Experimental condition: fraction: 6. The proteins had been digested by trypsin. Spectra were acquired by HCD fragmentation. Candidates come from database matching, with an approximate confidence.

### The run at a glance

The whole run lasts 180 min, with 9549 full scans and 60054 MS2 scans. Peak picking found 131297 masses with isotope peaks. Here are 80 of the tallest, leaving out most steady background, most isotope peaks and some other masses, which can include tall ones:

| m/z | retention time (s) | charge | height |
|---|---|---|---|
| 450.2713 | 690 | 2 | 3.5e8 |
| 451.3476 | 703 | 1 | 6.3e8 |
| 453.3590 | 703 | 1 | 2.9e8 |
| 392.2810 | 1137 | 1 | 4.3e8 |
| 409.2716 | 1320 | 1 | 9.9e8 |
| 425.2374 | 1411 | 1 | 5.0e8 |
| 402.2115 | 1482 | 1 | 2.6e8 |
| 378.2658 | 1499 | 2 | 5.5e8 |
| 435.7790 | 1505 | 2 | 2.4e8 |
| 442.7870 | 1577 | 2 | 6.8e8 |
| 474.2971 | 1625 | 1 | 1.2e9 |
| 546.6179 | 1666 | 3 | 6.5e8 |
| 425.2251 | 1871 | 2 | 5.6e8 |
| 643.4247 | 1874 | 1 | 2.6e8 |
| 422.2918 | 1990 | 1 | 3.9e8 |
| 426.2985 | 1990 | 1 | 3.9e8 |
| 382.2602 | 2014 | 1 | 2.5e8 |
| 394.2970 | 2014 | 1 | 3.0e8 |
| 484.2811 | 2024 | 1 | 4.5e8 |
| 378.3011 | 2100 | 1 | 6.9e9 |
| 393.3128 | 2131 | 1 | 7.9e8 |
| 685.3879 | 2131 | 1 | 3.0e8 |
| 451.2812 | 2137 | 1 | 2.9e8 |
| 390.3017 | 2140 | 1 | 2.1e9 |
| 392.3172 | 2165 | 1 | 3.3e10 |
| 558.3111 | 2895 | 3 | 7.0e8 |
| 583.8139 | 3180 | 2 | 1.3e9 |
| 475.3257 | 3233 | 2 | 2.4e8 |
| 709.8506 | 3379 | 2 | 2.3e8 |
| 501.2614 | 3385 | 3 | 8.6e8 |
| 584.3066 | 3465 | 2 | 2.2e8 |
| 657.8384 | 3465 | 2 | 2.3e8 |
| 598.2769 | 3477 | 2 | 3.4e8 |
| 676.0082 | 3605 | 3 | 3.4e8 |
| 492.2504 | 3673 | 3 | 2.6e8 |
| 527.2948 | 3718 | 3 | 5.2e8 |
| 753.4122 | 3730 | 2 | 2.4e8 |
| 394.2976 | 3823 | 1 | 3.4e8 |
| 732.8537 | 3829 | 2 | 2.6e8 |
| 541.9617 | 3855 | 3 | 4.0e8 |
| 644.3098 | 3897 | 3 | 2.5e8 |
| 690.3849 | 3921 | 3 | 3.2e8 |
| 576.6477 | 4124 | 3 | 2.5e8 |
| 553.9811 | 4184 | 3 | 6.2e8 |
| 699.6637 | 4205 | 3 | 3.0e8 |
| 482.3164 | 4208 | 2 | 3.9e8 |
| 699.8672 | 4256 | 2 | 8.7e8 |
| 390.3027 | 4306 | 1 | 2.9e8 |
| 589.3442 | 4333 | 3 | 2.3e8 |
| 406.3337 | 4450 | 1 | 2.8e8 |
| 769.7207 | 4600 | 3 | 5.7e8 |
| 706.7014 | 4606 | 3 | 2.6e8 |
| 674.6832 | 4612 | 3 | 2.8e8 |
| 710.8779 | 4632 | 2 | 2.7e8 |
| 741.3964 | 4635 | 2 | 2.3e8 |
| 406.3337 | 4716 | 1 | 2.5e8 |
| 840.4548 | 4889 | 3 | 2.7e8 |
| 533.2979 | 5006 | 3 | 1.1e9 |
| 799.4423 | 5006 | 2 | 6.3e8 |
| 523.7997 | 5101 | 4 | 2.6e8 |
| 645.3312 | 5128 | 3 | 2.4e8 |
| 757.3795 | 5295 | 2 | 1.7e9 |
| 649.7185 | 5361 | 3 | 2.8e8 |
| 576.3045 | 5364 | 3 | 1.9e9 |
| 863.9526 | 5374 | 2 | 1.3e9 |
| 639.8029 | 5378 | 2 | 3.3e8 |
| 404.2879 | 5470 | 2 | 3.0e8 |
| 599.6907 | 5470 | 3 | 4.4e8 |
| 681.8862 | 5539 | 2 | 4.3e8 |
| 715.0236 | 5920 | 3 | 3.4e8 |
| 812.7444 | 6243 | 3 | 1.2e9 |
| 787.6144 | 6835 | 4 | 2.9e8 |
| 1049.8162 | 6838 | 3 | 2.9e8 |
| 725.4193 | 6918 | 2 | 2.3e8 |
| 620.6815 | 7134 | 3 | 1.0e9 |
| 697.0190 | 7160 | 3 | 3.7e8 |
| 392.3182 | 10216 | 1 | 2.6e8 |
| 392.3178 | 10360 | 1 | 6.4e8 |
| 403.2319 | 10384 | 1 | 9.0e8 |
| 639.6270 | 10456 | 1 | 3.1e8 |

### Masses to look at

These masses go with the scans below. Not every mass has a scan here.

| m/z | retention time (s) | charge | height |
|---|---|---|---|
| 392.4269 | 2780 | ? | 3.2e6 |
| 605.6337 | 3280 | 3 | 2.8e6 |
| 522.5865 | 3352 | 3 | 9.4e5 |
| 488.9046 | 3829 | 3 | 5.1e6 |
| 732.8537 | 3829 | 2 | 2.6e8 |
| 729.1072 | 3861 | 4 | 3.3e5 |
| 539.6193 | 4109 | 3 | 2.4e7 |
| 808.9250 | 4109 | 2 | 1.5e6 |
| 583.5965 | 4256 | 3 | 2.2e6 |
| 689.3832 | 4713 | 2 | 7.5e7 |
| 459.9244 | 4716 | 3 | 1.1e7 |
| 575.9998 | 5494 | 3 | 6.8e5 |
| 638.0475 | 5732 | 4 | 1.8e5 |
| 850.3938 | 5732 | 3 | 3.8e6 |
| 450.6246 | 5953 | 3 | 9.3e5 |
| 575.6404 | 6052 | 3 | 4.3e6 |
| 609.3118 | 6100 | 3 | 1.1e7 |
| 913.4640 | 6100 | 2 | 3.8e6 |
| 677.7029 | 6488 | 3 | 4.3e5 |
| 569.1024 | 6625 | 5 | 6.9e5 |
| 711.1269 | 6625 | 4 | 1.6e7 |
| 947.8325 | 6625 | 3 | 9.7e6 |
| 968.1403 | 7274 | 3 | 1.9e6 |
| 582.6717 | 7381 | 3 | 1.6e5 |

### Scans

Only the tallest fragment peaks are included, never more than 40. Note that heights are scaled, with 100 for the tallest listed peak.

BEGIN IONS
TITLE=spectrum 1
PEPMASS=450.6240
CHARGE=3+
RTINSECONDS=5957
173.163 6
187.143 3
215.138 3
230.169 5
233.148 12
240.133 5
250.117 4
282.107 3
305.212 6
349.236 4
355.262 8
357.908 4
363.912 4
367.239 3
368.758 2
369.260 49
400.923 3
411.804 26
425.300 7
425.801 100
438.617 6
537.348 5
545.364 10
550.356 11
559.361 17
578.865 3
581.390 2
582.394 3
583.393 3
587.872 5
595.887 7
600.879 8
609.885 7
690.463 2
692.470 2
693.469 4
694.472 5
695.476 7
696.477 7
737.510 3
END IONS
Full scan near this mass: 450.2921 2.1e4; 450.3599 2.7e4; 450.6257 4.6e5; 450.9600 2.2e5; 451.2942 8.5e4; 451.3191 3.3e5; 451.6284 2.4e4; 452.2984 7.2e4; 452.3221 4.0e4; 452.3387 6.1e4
Peak identities: 233.148: y2 +TL, 737.510: b1 +[TMTpro]-K[TMTpro], 369.260: b1²⁺, 425.801: b2²⁺ +L, 559.361: b5²⁺ +PS[Dehydrated]T, 609.885: b6²⁺ +T, 215.138: y2-H2O, 550.356: b5-H2O²⁺, 600.879: b6-H2O²⁺, 305.212: cleaved tag
Match: [TMTpro]-K[TMTpro]LPS[Dehydrated]TTL
Estimated confidence: tentative, 55%
Not ruled out: [TMTpro]-K[TMTpro]LPST[Dehydrated]TL (speculative, 35%)
These differ only in where the modification sits.

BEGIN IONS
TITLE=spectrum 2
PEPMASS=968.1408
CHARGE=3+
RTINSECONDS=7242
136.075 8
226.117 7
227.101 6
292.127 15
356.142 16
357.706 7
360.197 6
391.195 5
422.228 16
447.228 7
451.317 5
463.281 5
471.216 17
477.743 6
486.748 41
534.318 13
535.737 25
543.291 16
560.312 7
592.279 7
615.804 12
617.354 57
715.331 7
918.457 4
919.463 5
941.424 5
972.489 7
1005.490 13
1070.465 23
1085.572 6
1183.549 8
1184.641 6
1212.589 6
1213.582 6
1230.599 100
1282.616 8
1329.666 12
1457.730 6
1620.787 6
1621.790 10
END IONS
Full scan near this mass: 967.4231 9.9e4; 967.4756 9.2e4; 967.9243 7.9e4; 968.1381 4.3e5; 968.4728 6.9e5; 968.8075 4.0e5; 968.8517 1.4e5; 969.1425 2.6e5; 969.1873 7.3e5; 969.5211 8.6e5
Peak identities: 360.197: y4, 447.228: y5 +S, 560.312: y6 +L, 918.457: y9 +TQE, 1005.490: y10 +S, 1230.599: y12 +PQ, 615.804: y12²⁺, 1329.666: y13 +V, 1457.730: y14 +Q, 1620.787: y15 +Y, 463.281: b2 +[TMTpro]-SA, 534.318: b3 +A, 715.331: b4 +T[Phospho], 941.424: b6 +PE, 1070.465: b7 +E, 1183.549: b8 +L, 1282.616: b9 +V, 543.291: y6-NH3, 1212.589: y12-H2O, 1213.582: y12-NH3, 617.354: b4-H3PO4, 972.489: b7-H3PO4, 1085.572: b8-H3PO4, 1184.641: b9-H3PO4, 226.117: PQ internal, 227.101: PE internal, 292.127: YQ internal, 356.142: PEE internal, 391.195: VYQ internal, 136.075: Y immonium, 919.463: y9 M+1, 1621.790: y15 M+1
Match: [TMTpro]-SAAT[Phospho]PEELVYQVPQSTQELSGAGR
Estimated confidence: firm, 99%

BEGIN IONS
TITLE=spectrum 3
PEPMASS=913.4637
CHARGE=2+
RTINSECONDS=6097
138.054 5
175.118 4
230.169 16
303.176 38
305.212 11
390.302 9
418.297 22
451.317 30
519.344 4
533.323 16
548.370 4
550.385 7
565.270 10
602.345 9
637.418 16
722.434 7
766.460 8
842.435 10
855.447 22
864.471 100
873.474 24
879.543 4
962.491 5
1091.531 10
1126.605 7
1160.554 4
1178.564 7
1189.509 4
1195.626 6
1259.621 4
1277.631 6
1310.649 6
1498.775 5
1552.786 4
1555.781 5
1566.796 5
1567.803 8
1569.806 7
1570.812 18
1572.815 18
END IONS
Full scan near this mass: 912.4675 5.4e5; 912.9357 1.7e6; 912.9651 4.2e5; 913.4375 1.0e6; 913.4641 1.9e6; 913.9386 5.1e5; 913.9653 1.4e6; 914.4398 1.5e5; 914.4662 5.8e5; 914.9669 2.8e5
Peak identities: 451.317: y1 +K[TMTpro], 550.385: y2 +V, 637.418: y3 +S, 766.460: y4 +E, 879.543: y5 +L, 1126.605: y7 +SC[Carbamidomethyl], 418.297: b1 +[TMTpro]-L, 533.323: b2 +D, 1189.509: b7, 1195.626: y8-H3PO4, 1310.649: y9-H3PO4, 602.345: b3-H3PO4, 962.491: b6-H3PO4, 1091.531: b7-H3PO4, 1178.564: b8-H3PO4, 1277.631: b9-H3PO4, 390.302: a1, 864.471: precursor-H3PO4²⁺, 305.212: cleaved tag
Match: [TMTpro]-LDS[Phospho]SC[Carbamidomethyl]LESVK[TMTpro]
Estimated confidence: firm, 98%

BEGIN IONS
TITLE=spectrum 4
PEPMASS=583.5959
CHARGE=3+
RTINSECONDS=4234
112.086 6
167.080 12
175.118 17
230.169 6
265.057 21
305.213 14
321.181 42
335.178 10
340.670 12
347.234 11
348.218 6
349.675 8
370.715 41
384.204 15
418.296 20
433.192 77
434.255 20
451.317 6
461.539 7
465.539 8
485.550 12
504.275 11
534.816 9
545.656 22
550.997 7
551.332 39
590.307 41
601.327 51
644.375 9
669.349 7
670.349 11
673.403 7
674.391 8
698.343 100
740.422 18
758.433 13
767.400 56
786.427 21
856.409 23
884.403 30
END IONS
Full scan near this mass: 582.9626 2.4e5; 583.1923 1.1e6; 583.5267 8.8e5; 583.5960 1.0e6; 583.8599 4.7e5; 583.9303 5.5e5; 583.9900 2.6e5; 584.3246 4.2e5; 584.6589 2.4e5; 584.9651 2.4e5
Peak identities: 175.118: y1 +R, 504.275: y4 +TLD, 601.327: y5 +P, 433.192: y7²⁺ +PS[Phospho], 434.255: b1 +[TMTpro]-E, 884.403: b5, 670.349: y6-H3PO4, 767.400: y7-H3PO4, 384.204: y7-H3PO4²⁺, 590.307: b3-H3PO4, 786.427: b5-H3PO4, 856.409: a5, 265.057: S[Phospho]P internal, 112.086: R-NH3 immonium, 305.213: cleaved tag
Match: [TMTpro]-ESS[Phospho]PVPS[Phospho]PTLDR
Estimated confidence: fair, 75%
Not ruled out: [TMTpro]-ES[Phospho]SPVPS[Phospho]PTLDR (speculative, 25%)
These differ only in where the modification sits.

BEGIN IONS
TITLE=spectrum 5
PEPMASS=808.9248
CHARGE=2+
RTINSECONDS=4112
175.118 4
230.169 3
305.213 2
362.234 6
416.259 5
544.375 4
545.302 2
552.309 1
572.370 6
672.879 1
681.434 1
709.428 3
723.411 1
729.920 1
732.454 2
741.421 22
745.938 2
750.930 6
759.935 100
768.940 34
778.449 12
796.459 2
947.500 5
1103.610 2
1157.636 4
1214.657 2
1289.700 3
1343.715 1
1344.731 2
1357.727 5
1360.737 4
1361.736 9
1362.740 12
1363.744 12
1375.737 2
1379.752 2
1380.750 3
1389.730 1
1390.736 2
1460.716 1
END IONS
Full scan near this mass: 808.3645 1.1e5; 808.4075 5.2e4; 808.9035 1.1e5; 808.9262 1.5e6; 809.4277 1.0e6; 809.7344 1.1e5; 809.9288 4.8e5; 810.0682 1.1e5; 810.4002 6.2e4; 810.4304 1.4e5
Peak identities: 175.118: y1 +R, 416.259: y3 +LQ, 545.302: y4 +E, 741.421: y6 +PV, 362.234: b1 +[TMTpro]-G, 572.370: b3 +PI, 709.428: b4 +H, 723.411: y6-H2O, 947.500: y8-H3PO4, 1157.636: y10-H3PO4, 778.449: b5-H3PO4, 1103.610: b8-H3PO4, 552.309: b8-H3PO4²⁺, 672.879: b10-H3PO4²⁺, 544.375: a3, 681.434: a4, 759.935: precursor-H3PO4²⁺, 305.213: cleaved tag
Match: [TMTpro]-GPIHS[Phospho]PVELQR
Estimated confidence: firm, 99%

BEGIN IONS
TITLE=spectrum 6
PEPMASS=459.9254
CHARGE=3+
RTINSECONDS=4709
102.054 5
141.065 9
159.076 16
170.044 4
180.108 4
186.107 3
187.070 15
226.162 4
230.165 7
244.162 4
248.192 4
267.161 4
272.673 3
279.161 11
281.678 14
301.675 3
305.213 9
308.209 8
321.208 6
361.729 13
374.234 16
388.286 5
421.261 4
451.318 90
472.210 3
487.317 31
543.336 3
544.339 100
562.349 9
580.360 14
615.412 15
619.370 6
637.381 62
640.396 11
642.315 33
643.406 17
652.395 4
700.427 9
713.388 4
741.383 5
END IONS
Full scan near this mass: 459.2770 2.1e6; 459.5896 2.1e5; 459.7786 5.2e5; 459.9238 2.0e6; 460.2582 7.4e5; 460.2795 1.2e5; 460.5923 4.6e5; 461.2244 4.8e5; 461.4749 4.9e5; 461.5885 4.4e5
Peak identities: 451.318: y1 +K[TMTpro], 226.162: y1²⁺, 580.360: y2 +E, 637.381: y3 +G, 472.210: b1 +[TMTpro]-S[Phospho], 642.315: b3 +LG, 741.383: b4 +V, 562.349: y2-H2O, 281.678: y2-H2O²⁺, 619.370: y3-H2O, 487.317: b2-H3PO4, 544.339: b3-H3PO4, 643.406: b4-H3PO4, 700.427: b5-H3PO4, 713.388: a4, 159.076: GE-CO internal, 187.070: GE internal, 102.054: E immonium, 305.213: cleaved tag
Match: [TMTpro]-S[Phospho]LGVGEK[TMTpro]
Estimated confidence: firm, 99%

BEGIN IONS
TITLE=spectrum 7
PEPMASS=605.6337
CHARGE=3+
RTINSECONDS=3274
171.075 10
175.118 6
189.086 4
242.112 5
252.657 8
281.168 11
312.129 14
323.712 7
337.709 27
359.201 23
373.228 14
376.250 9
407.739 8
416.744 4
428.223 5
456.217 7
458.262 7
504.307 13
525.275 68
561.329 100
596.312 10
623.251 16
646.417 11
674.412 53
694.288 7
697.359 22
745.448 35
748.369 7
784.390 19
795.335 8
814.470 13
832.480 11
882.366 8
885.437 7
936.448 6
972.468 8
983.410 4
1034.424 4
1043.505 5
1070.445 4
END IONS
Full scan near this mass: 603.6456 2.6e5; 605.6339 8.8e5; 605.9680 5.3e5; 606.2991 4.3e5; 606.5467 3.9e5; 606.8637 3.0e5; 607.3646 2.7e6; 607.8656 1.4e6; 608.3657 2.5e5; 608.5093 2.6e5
Peak identities: 175.118: y1 +R, 359.201: y3 +PS, 623.251: y5 +PS[Phospho], 312.129: y5²⁺, 694.288: y6 +A, 795.335: y7 +T, 882.366: y8 +S, 983.410: y9 +T, 1070.445: y10 +S, 376.250: b1 +[TMTpro]-A, 504.307: b2 +Q, 561.329: b3 +G, 674.412: b4 +L, 745.448: b5 +A, 832.480: b6 +S, 428.223: y4-H3PO4, 525.275: y5-H3PO4, 596.312: y6-H3PO4, 697.359: y7-H3PO4, 784.390: y8-H3PO4, 885.437: y9-H3PO4, 972.468: y10-H3PO4, 1043.505: y11-H3PO4, 814.470: b6-H2O, 646.417: a4, 171.075: ST-H2O internal, 189.086: ST internal
Match: [TMTpro]-AQGLASTSTAPS[Phospho]PSR
Estimated confidence: firm, 98%

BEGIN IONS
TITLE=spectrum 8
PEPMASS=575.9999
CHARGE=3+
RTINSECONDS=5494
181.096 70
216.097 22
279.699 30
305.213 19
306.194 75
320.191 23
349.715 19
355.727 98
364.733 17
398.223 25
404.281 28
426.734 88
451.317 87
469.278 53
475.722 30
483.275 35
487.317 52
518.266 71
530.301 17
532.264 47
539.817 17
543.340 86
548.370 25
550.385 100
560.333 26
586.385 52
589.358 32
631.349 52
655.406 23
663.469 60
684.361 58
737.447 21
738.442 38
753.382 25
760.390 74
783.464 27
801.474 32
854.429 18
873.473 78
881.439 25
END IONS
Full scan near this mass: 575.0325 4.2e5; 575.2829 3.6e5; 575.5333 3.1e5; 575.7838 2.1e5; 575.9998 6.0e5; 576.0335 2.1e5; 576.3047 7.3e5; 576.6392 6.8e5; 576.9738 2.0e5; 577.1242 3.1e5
Peak identities: 451.317: y1 +K[TMTpro], 550.385: y2 +V, 663.469: y3 +I, 589.358: b3 +[TMTpro]-LNG, 475.722: b6²⁺ +HS[Phospho]G, 532.264: b7²⁺ +L, 398.223: b5-H3PO4²⁺, 426.734: b6-H3PO4²⁺, 483.275: b7-H3PO4²⁺, 539.817: b8-H3PO4²⁺, 543.340: precursor-H3PO4³⁺, 305.213: cleaved tag
Match: [TMTpro]-LNGHS[Phospho]GLIVK[TMTpro]
Estimated confidence: firm, 98%

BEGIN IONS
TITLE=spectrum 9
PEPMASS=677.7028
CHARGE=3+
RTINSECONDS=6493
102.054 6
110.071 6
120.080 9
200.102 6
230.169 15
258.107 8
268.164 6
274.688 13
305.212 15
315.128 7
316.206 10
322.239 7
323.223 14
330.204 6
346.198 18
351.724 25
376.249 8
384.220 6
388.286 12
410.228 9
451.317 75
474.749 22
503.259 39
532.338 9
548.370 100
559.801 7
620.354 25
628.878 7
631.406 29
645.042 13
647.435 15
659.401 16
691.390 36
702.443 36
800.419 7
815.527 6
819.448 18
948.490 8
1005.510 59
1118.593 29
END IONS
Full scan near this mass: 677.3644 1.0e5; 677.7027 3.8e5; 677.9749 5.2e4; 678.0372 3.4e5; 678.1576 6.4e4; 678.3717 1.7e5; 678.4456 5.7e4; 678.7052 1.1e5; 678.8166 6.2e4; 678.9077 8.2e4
Peak identities: 451.317: y1 +K[TMTpro], 548.370: y2 +P, 274.688: y2²⁺, 800.419: y4 +AT[Phospho], 620.354: b3 +[TMTpro]-DSL, 691.390: b4 +A, 819.448: b5 +Q, 948.490: b6 +E, 1005.510: b7 +G, 1118.593: b8 +L, 631.406: y3-H3PO4, 316.206: y3-H3PO4²⁺, 702.443: y4-H3PO4, 351.724: y4-H3PO4²⁺, 815.527: y5-H3PO4, 645.042: precursor-H3PO4³⁺, 200.102: AQ internal, 258.107: QE internal, 315.128: QEG internal, 102.054: E immonium, 305.212: cleaved tag
Match: [TMTpro]-DSLAQEGLLAT[Phospho]PK[TMTpro]
Estimated confidence: firm, 99%

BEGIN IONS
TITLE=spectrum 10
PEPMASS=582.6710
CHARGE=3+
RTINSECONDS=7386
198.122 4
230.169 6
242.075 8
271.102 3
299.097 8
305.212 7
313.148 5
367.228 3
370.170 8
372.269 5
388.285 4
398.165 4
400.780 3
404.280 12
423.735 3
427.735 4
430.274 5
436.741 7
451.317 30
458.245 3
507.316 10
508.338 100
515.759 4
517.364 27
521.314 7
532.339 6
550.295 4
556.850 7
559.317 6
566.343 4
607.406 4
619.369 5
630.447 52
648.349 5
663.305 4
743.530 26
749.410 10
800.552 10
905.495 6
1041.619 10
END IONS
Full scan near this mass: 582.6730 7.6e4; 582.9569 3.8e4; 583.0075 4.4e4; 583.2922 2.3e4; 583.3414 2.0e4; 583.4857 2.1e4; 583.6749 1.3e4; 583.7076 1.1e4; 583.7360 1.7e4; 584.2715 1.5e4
Peak identities: 451.317: y1 +K[TMTpro], 508.338: y2 +G, 607.406: y3 +V, 404.280: b1 +[TMTpro]-V, 517.364: b2 +I, 630.447: b3 +I, 743.530: b4 +L, 800.552: b5 +G, 367.228: y5-H3PO4²⁺, 905.495: y7-H3PO4, 1041.619: b8-H3PO4, 305.212: cleaved tag
Match: [TMTpro]-VIILGDS[Phospho]GVGK[TMTpro]
Estimated confidence: firm, 99%

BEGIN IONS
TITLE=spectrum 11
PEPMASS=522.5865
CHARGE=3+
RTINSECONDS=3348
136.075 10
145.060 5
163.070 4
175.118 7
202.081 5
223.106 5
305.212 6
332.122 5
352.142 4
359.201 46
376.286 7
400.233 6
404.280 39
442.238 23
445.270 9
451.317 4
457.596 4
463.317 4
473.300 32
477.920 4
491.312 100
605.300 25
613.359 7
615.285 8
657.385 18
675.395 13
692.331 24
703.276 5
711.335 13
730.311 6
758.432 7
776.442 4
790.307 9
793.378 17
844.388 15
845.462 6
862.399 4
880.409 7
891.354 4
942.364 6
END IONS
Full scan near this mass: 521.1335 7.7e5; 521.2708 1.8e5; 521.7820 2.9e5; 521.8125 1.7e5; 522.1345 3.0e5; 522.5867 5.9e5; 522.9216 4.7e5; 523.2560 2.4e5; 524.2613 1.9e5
Peak identities: 175.118: y1 +R, 359.201: y3 +PS, 703.276: y5 +YT[Phospho], 352.142: y5²⁺, 790.307: y6 +S, 891.354: y7 +T, 404.280: b1 +[TMTpro]-V, 491.312: b2 +S, 675.395: b4 +PS, 776.442: b5 +T, 442.238: y4-H3PO4, 605.300: y5-H3PO4, 692.331: y6-H3PO4, 793.378: y7-H3PO4, 880.409: y8-H3PO4, 473.300: b2-H2O, 657.385: b4-H2O, 758.432: b5-H2O, 845.462: b6-H2O, 376.286: a1, 463.317: a2, 136.075: Y immonium, 305.212: cleaved tag
Match: [TMTpro]-VSPSTSYT[Phospho]PSR
Estimated confidence: firm, 99%

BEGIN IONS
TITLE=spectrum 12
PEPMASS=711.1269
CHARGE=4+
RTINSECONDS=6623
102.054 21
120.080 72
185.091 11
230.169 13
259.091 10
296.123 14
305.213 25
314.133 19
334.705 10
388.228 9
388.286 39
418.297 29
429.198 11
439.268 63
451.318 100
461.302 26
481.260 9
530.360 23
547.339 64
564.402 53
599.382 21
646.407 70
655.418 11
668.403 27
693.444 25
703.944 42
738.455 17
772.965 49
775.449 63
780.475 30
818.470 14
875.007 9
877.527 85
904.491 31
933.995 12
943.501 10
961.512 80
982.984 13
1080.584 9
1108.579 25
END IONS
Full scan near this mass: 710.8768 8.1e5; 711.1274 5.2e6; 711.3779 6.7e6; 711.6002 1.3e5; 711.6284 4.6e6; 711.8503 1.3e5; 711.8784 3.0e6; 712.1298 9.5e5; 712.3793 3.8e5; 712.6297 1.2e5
Peak identities: 451.318: y1 +K[TMTpro], 564.402: y2 +I, 693.444: y3 +E, 780.475: y4 +S, 877.527: y5 +P, 439.268: y5²⁺, 655.418: y6²⁺ +K[TMTpro], 703.944: y7²⁺ +P, 418.297: b1 +[TMTpro]-I, 547.339: b2 +E, 646.407: b3 +V, 775.449: b4 +E, 904.491: b5 +E, 961.512: b6 +G, 1108.579: b7 +F, 982.984: b11²⁺, 738.455: y8-H3PO4²⁺, 818.470: y9-H3PO4²⁺, 943.501: b6-H2O, 933.995: b11-H3PO4²⁺, 1080.584: a7, 185.091: PS internal, 259.091: EE internal, 296.123: PSE-H2O internal, 314.133: PSE internal, 530.360: PK[TMTpro] internal, 102.054: E immonium, 120.080: F immonium, 305.213: cleaved tag
Match: [TMTpro]-IEVEEGFC[Carbamidomethyl]S[Phospho]PK[TMTpro]PSEIK[TMTpro]
Estimated confidence: firm, 99%

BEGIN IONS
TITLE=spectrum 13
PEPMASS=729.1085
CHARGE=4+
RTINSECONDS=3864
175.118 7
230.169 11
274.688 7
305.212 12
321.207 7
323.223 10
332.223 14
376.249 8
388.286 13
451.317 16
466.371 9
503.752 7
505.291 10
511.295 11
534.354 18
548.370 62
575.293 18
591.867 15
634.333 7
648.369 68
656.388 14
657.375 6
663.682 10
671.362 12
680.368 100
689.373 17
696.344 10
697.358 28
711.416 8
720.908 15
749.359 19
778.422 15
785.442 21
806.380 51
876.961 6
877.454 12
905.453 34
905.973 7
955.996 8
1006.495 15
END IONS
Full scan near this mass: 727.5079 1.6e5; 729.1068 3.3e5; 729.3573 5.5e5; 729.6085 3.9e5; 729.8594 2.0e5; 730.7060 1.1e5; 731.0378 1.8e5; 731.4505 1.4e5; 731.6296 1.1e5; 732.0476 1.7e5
Peak identities: 451.317: y1 +K[TMTpro], 548.370: y2 +P, 274.688: y2²⁺, 534.354: y4²⁺ +SK[TMTpro], 591.867: y5²⁺ +D, 656.388: y6²⁺ +E, 720.908: y7²⁺ +E, 778.422: y8²⁺ +D, 376.249: b1 +[TMTpro]-A, 505.291: b2 +E, 634.333: b3 +E, 749.359: b4 +D, 806.380: b5 +G, 905.453: b6 +V, 1006.495: b7 +T, 876.961: y10-H3PO4²⁺, 955.996: y12-H3PO4²⁺, 877.454: a6, 305.212: cleaved tag
Match: [TMTpro]-AEEDGVTGS[Phospho]QDEEDSK[TMTpro]PK[TMTpro]
Estimated confidence: firm, 99%

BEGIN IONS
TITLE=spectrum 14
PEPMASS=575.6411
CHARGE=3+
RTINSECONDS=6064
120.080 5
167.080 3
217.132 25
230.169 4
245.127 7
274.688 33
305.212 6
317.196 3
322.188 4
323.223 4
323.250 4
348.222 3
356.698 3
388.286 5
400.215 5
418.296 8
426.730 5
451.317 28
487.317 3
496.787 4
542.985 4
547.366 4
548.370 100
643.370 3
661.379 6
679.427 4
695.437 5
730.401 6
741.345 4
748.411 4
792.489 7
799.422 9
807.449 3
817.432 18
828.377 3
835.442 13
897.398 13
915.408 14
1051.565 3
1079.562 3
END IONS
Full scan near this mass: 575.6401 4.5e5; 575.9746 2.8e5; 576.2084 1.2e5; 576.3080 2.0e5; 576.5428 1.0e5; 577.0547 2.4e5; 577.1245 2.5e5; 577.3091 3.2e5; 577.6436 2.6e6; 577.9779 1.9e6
Peak identities: 451.317: y1 +K[TMTpro], 548.370: y2 +P, 274.688: y2²⁺, 695.437: y3 +F, 348.222: y3²⁺, 792.489: y4 +P, 418.296: b1 +[TMTpro]-I, 487.317: b2-H3PO4, 661.379: b4-H3PO4, 741.345: b4-H2O, 748.411: b5-H3PO4, 828.377: b5-H2O, 835.442: b6-H3PO4, 915.408: b6-H2O, 1079.562: b8-H3PO4, 542.985: precursor-H3PO4³⁺, 217.132: PF-CO internal, 245.127: PF internal, 120.080: F immonium, 305.212: cleaved tag
Match: [TMTpro]-IS[Phospho]SSSSPFPK[TMTpro]
Estimated confidence: fair, 65%
Not ruled out: [TMTpro]-ISS[Phospho]SSSPFPK[TMTpro] (speculative, 20%); [TMTpro]-ISSS[Phospho]SSPFPK[TMTpro] (speculative, 10%)
These differ only in where the modification sits.

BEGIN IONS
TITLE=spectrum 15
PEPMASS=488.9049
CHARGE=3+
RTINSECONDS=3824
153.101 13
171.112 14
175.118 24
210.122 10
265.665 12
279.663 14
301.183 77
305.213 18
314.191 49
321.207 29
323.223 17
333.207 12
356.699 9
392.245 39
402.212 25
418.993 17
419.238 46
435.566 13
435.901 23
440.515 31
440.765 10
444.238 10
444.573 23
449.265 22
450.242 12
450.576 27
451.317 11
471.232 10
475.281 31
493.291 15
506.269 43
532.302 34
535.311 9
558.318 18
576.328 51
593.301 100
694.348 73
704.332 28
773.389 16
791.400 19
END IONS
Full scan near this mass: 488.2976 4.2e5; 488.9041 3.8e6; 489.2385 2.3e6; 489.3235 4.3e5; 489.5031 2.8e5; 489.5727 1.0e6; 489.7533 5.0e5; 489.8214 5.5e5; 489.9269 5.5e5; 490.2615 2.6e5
Peak identities: 175.118: y1 +R, 419.238: y3 +PF, 210.122: y3²⁺, 506.269: y4 +S, 593.301: y5 +S, 694.348: y6 +T, 791.400: y7 +P, 392.245: b1 +[TMTpro]-S, 493.291: b2 +T, 402.212: y3-NH3, 773.389: y7-H2O, 475.281: b2-H2O, 576.328: b3-H3PO4, 305.213: cleaved tag
Match: [TMTpro]-STT[Phospho]PTSSPFR
Estimated confidence: firm, 98%

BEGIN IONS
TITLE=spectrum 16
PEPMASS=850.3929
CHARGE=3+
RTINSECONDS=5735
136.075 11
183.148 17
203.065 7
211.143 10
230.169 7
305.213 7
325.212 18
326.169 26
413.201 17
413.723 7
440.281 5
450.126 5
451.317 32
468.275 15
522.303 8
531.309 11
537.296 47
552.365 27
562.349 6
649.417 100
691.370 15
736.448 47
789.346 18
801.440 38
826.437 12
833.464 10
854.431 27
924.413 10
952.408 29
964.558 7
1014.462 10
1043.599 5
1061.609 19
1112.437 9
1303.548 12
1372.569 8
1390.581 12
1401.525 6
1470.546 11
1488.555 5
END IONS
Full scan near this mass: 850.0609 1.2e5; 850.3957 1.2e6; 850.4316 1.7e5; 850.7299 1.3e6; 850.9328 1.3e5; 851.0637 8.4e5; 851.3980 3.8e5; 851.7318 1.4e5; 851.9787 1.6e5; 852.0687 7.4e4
Peak identities: 451.317: y1 +K[TMTpro], 552.365: y2 +T, 649.417: y3 +P, 325.212: y3²⁺, 736.448: y4 +S, 964.558: y6 +LD, 1061.609: y7 +P, 531.309: y7²⁺, 468.275: b1 +[TMTpro]-Y, 789.346: b4 +S[Phospho]PG, 952.408: b5 +Y, 1112.437: b6 +C[Carbamidomethyl], 1401.525: b9 +SSD, 1488.555: b10 +S, 833.464: y5-H2O, 1043.599: y7-H2O, 522.303: y7-H2O²⁺, 537.296: b2-H3PO4, 691.370: b4-H3PO4, 854.431: b5-H3PO4, 1014.462: b6-H3PO4, 1303.548: b9-H3PO4, 1390.581: b10-H3PO4, 1470.546: b10-H2O, 440.281: a1, 924.413: a5, 183.148: PL-CO internal, 203.065: SD internal, 211.143: PL internal, 326.169: PLD internal, 413.201: DSPL internal, 450.126: C[Carbamidomethyl]SSD internal, 136.075: Y immonium, 305.213: cleaved tag
Match: [TMTpro]-YS[Phospho]PGYC[Carbamidomethyl]SSDSPLDSPTK[TMTpro]
Estimated confidence: firm, 99%

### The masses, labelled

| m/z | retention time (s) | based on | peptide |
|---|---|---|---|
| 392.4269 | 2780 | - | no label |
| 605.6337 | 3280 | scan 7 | [TMTpro]-AQGLASTSTAPS[Phospho]PSR |
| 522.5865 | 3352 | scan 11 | [TMTpro]-VSPSTSYT[Phospho]PSR |
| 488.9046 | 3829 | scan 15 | [TMTpro]-STT[Phospho]PTSSPFR |
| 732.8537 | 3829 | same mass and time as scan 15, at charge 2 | [TMTpro]-STT[Phospho]PTSSPFR |
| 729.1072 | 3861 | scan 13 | [TMTpro]-AEEDGVTGS[Phospho]QDEEDSK[TMTpro]PK[TMTpro] |
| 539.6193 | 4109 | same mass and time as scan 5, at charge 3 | [TMTpro]-GPIHS[Phospho]PVELQR |
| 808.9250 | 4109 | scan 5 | [TMTpro]-GPIHS[Phospho]PVELQR |
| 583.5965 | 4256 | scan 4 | [TMTpro]-ESS[Phospho]PVPS[Phospho]PTLDR (site uncertain) |
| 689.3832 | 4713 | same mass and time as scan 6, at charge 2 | [TMTpro]-S[Phospho]LGVGEK[TMTpro] |
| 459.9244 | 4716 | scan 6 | [TMTpro]-S[Phospho]LGVGEK[TMTpro] |
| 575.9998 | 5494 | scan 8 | [TMTpro]-LNGHS[Phospho]GLIVK[TMTpro] |
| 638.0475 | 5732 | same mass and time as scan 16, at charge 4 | [TMTpro]-YS[Phospho]PGYC[Carbamidomethyl]SSDSPLDSPTK[TMTpro] |
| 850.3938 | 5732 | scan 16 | [TMTpro]-YS[Phospho]PGYC[Carbamidomethyl]SSDSPLDSPTK[TMTpro] |
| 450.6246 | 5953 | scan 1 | [TMTpro]-K[TMTpro]LPS[Dehydrated]TTL (site uncertain) |
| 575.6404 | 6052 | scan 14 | [TMTpro]-IS[Phospho]SSSSPFPK[TMTpro] (site uncertain) |
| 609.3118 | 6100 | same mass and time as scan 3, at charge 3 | [TMTpro]-LDS[Phospho]SC[Carbamidomethyl]LESVK[TMTpro] |
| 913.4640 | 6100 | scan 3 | [TMTpro]-LDS[Phospho]SC[Carbamidomethyl]LESVK[TMTpro] |
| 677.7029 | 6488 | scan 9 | [TMTpro]-DSLAQEGLLAT[Phospho]PK[TMTpro] |
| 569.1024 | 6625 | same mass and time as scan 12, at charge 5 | [TMTpro]-IEVEEGFC[Carbamidomethyl]S[Phospho]PK[TMTpro]PSEIK[TMTpro] |
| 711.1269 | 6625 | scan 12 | [TMTpro]-IEVEEGFC[Carbamidomethyl]S[Phospho]PK[TMTpro]PSEIK[TMTpro] |
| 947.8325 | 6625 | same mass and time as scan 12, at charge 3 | [TMTpro]-IEVEEGFC[Carbamidomethyl]S[Phospho]PK[TMTpro]PSEIK[TMTpro] |
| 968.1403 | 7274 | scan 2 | [TMTpro]-SAAT[Phospho]PEELVYQVPQSTQELSGAGR |
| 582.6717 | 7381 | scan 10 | [TMTpro]-VIILGDS[Phospho]GVGK[TMTpro] |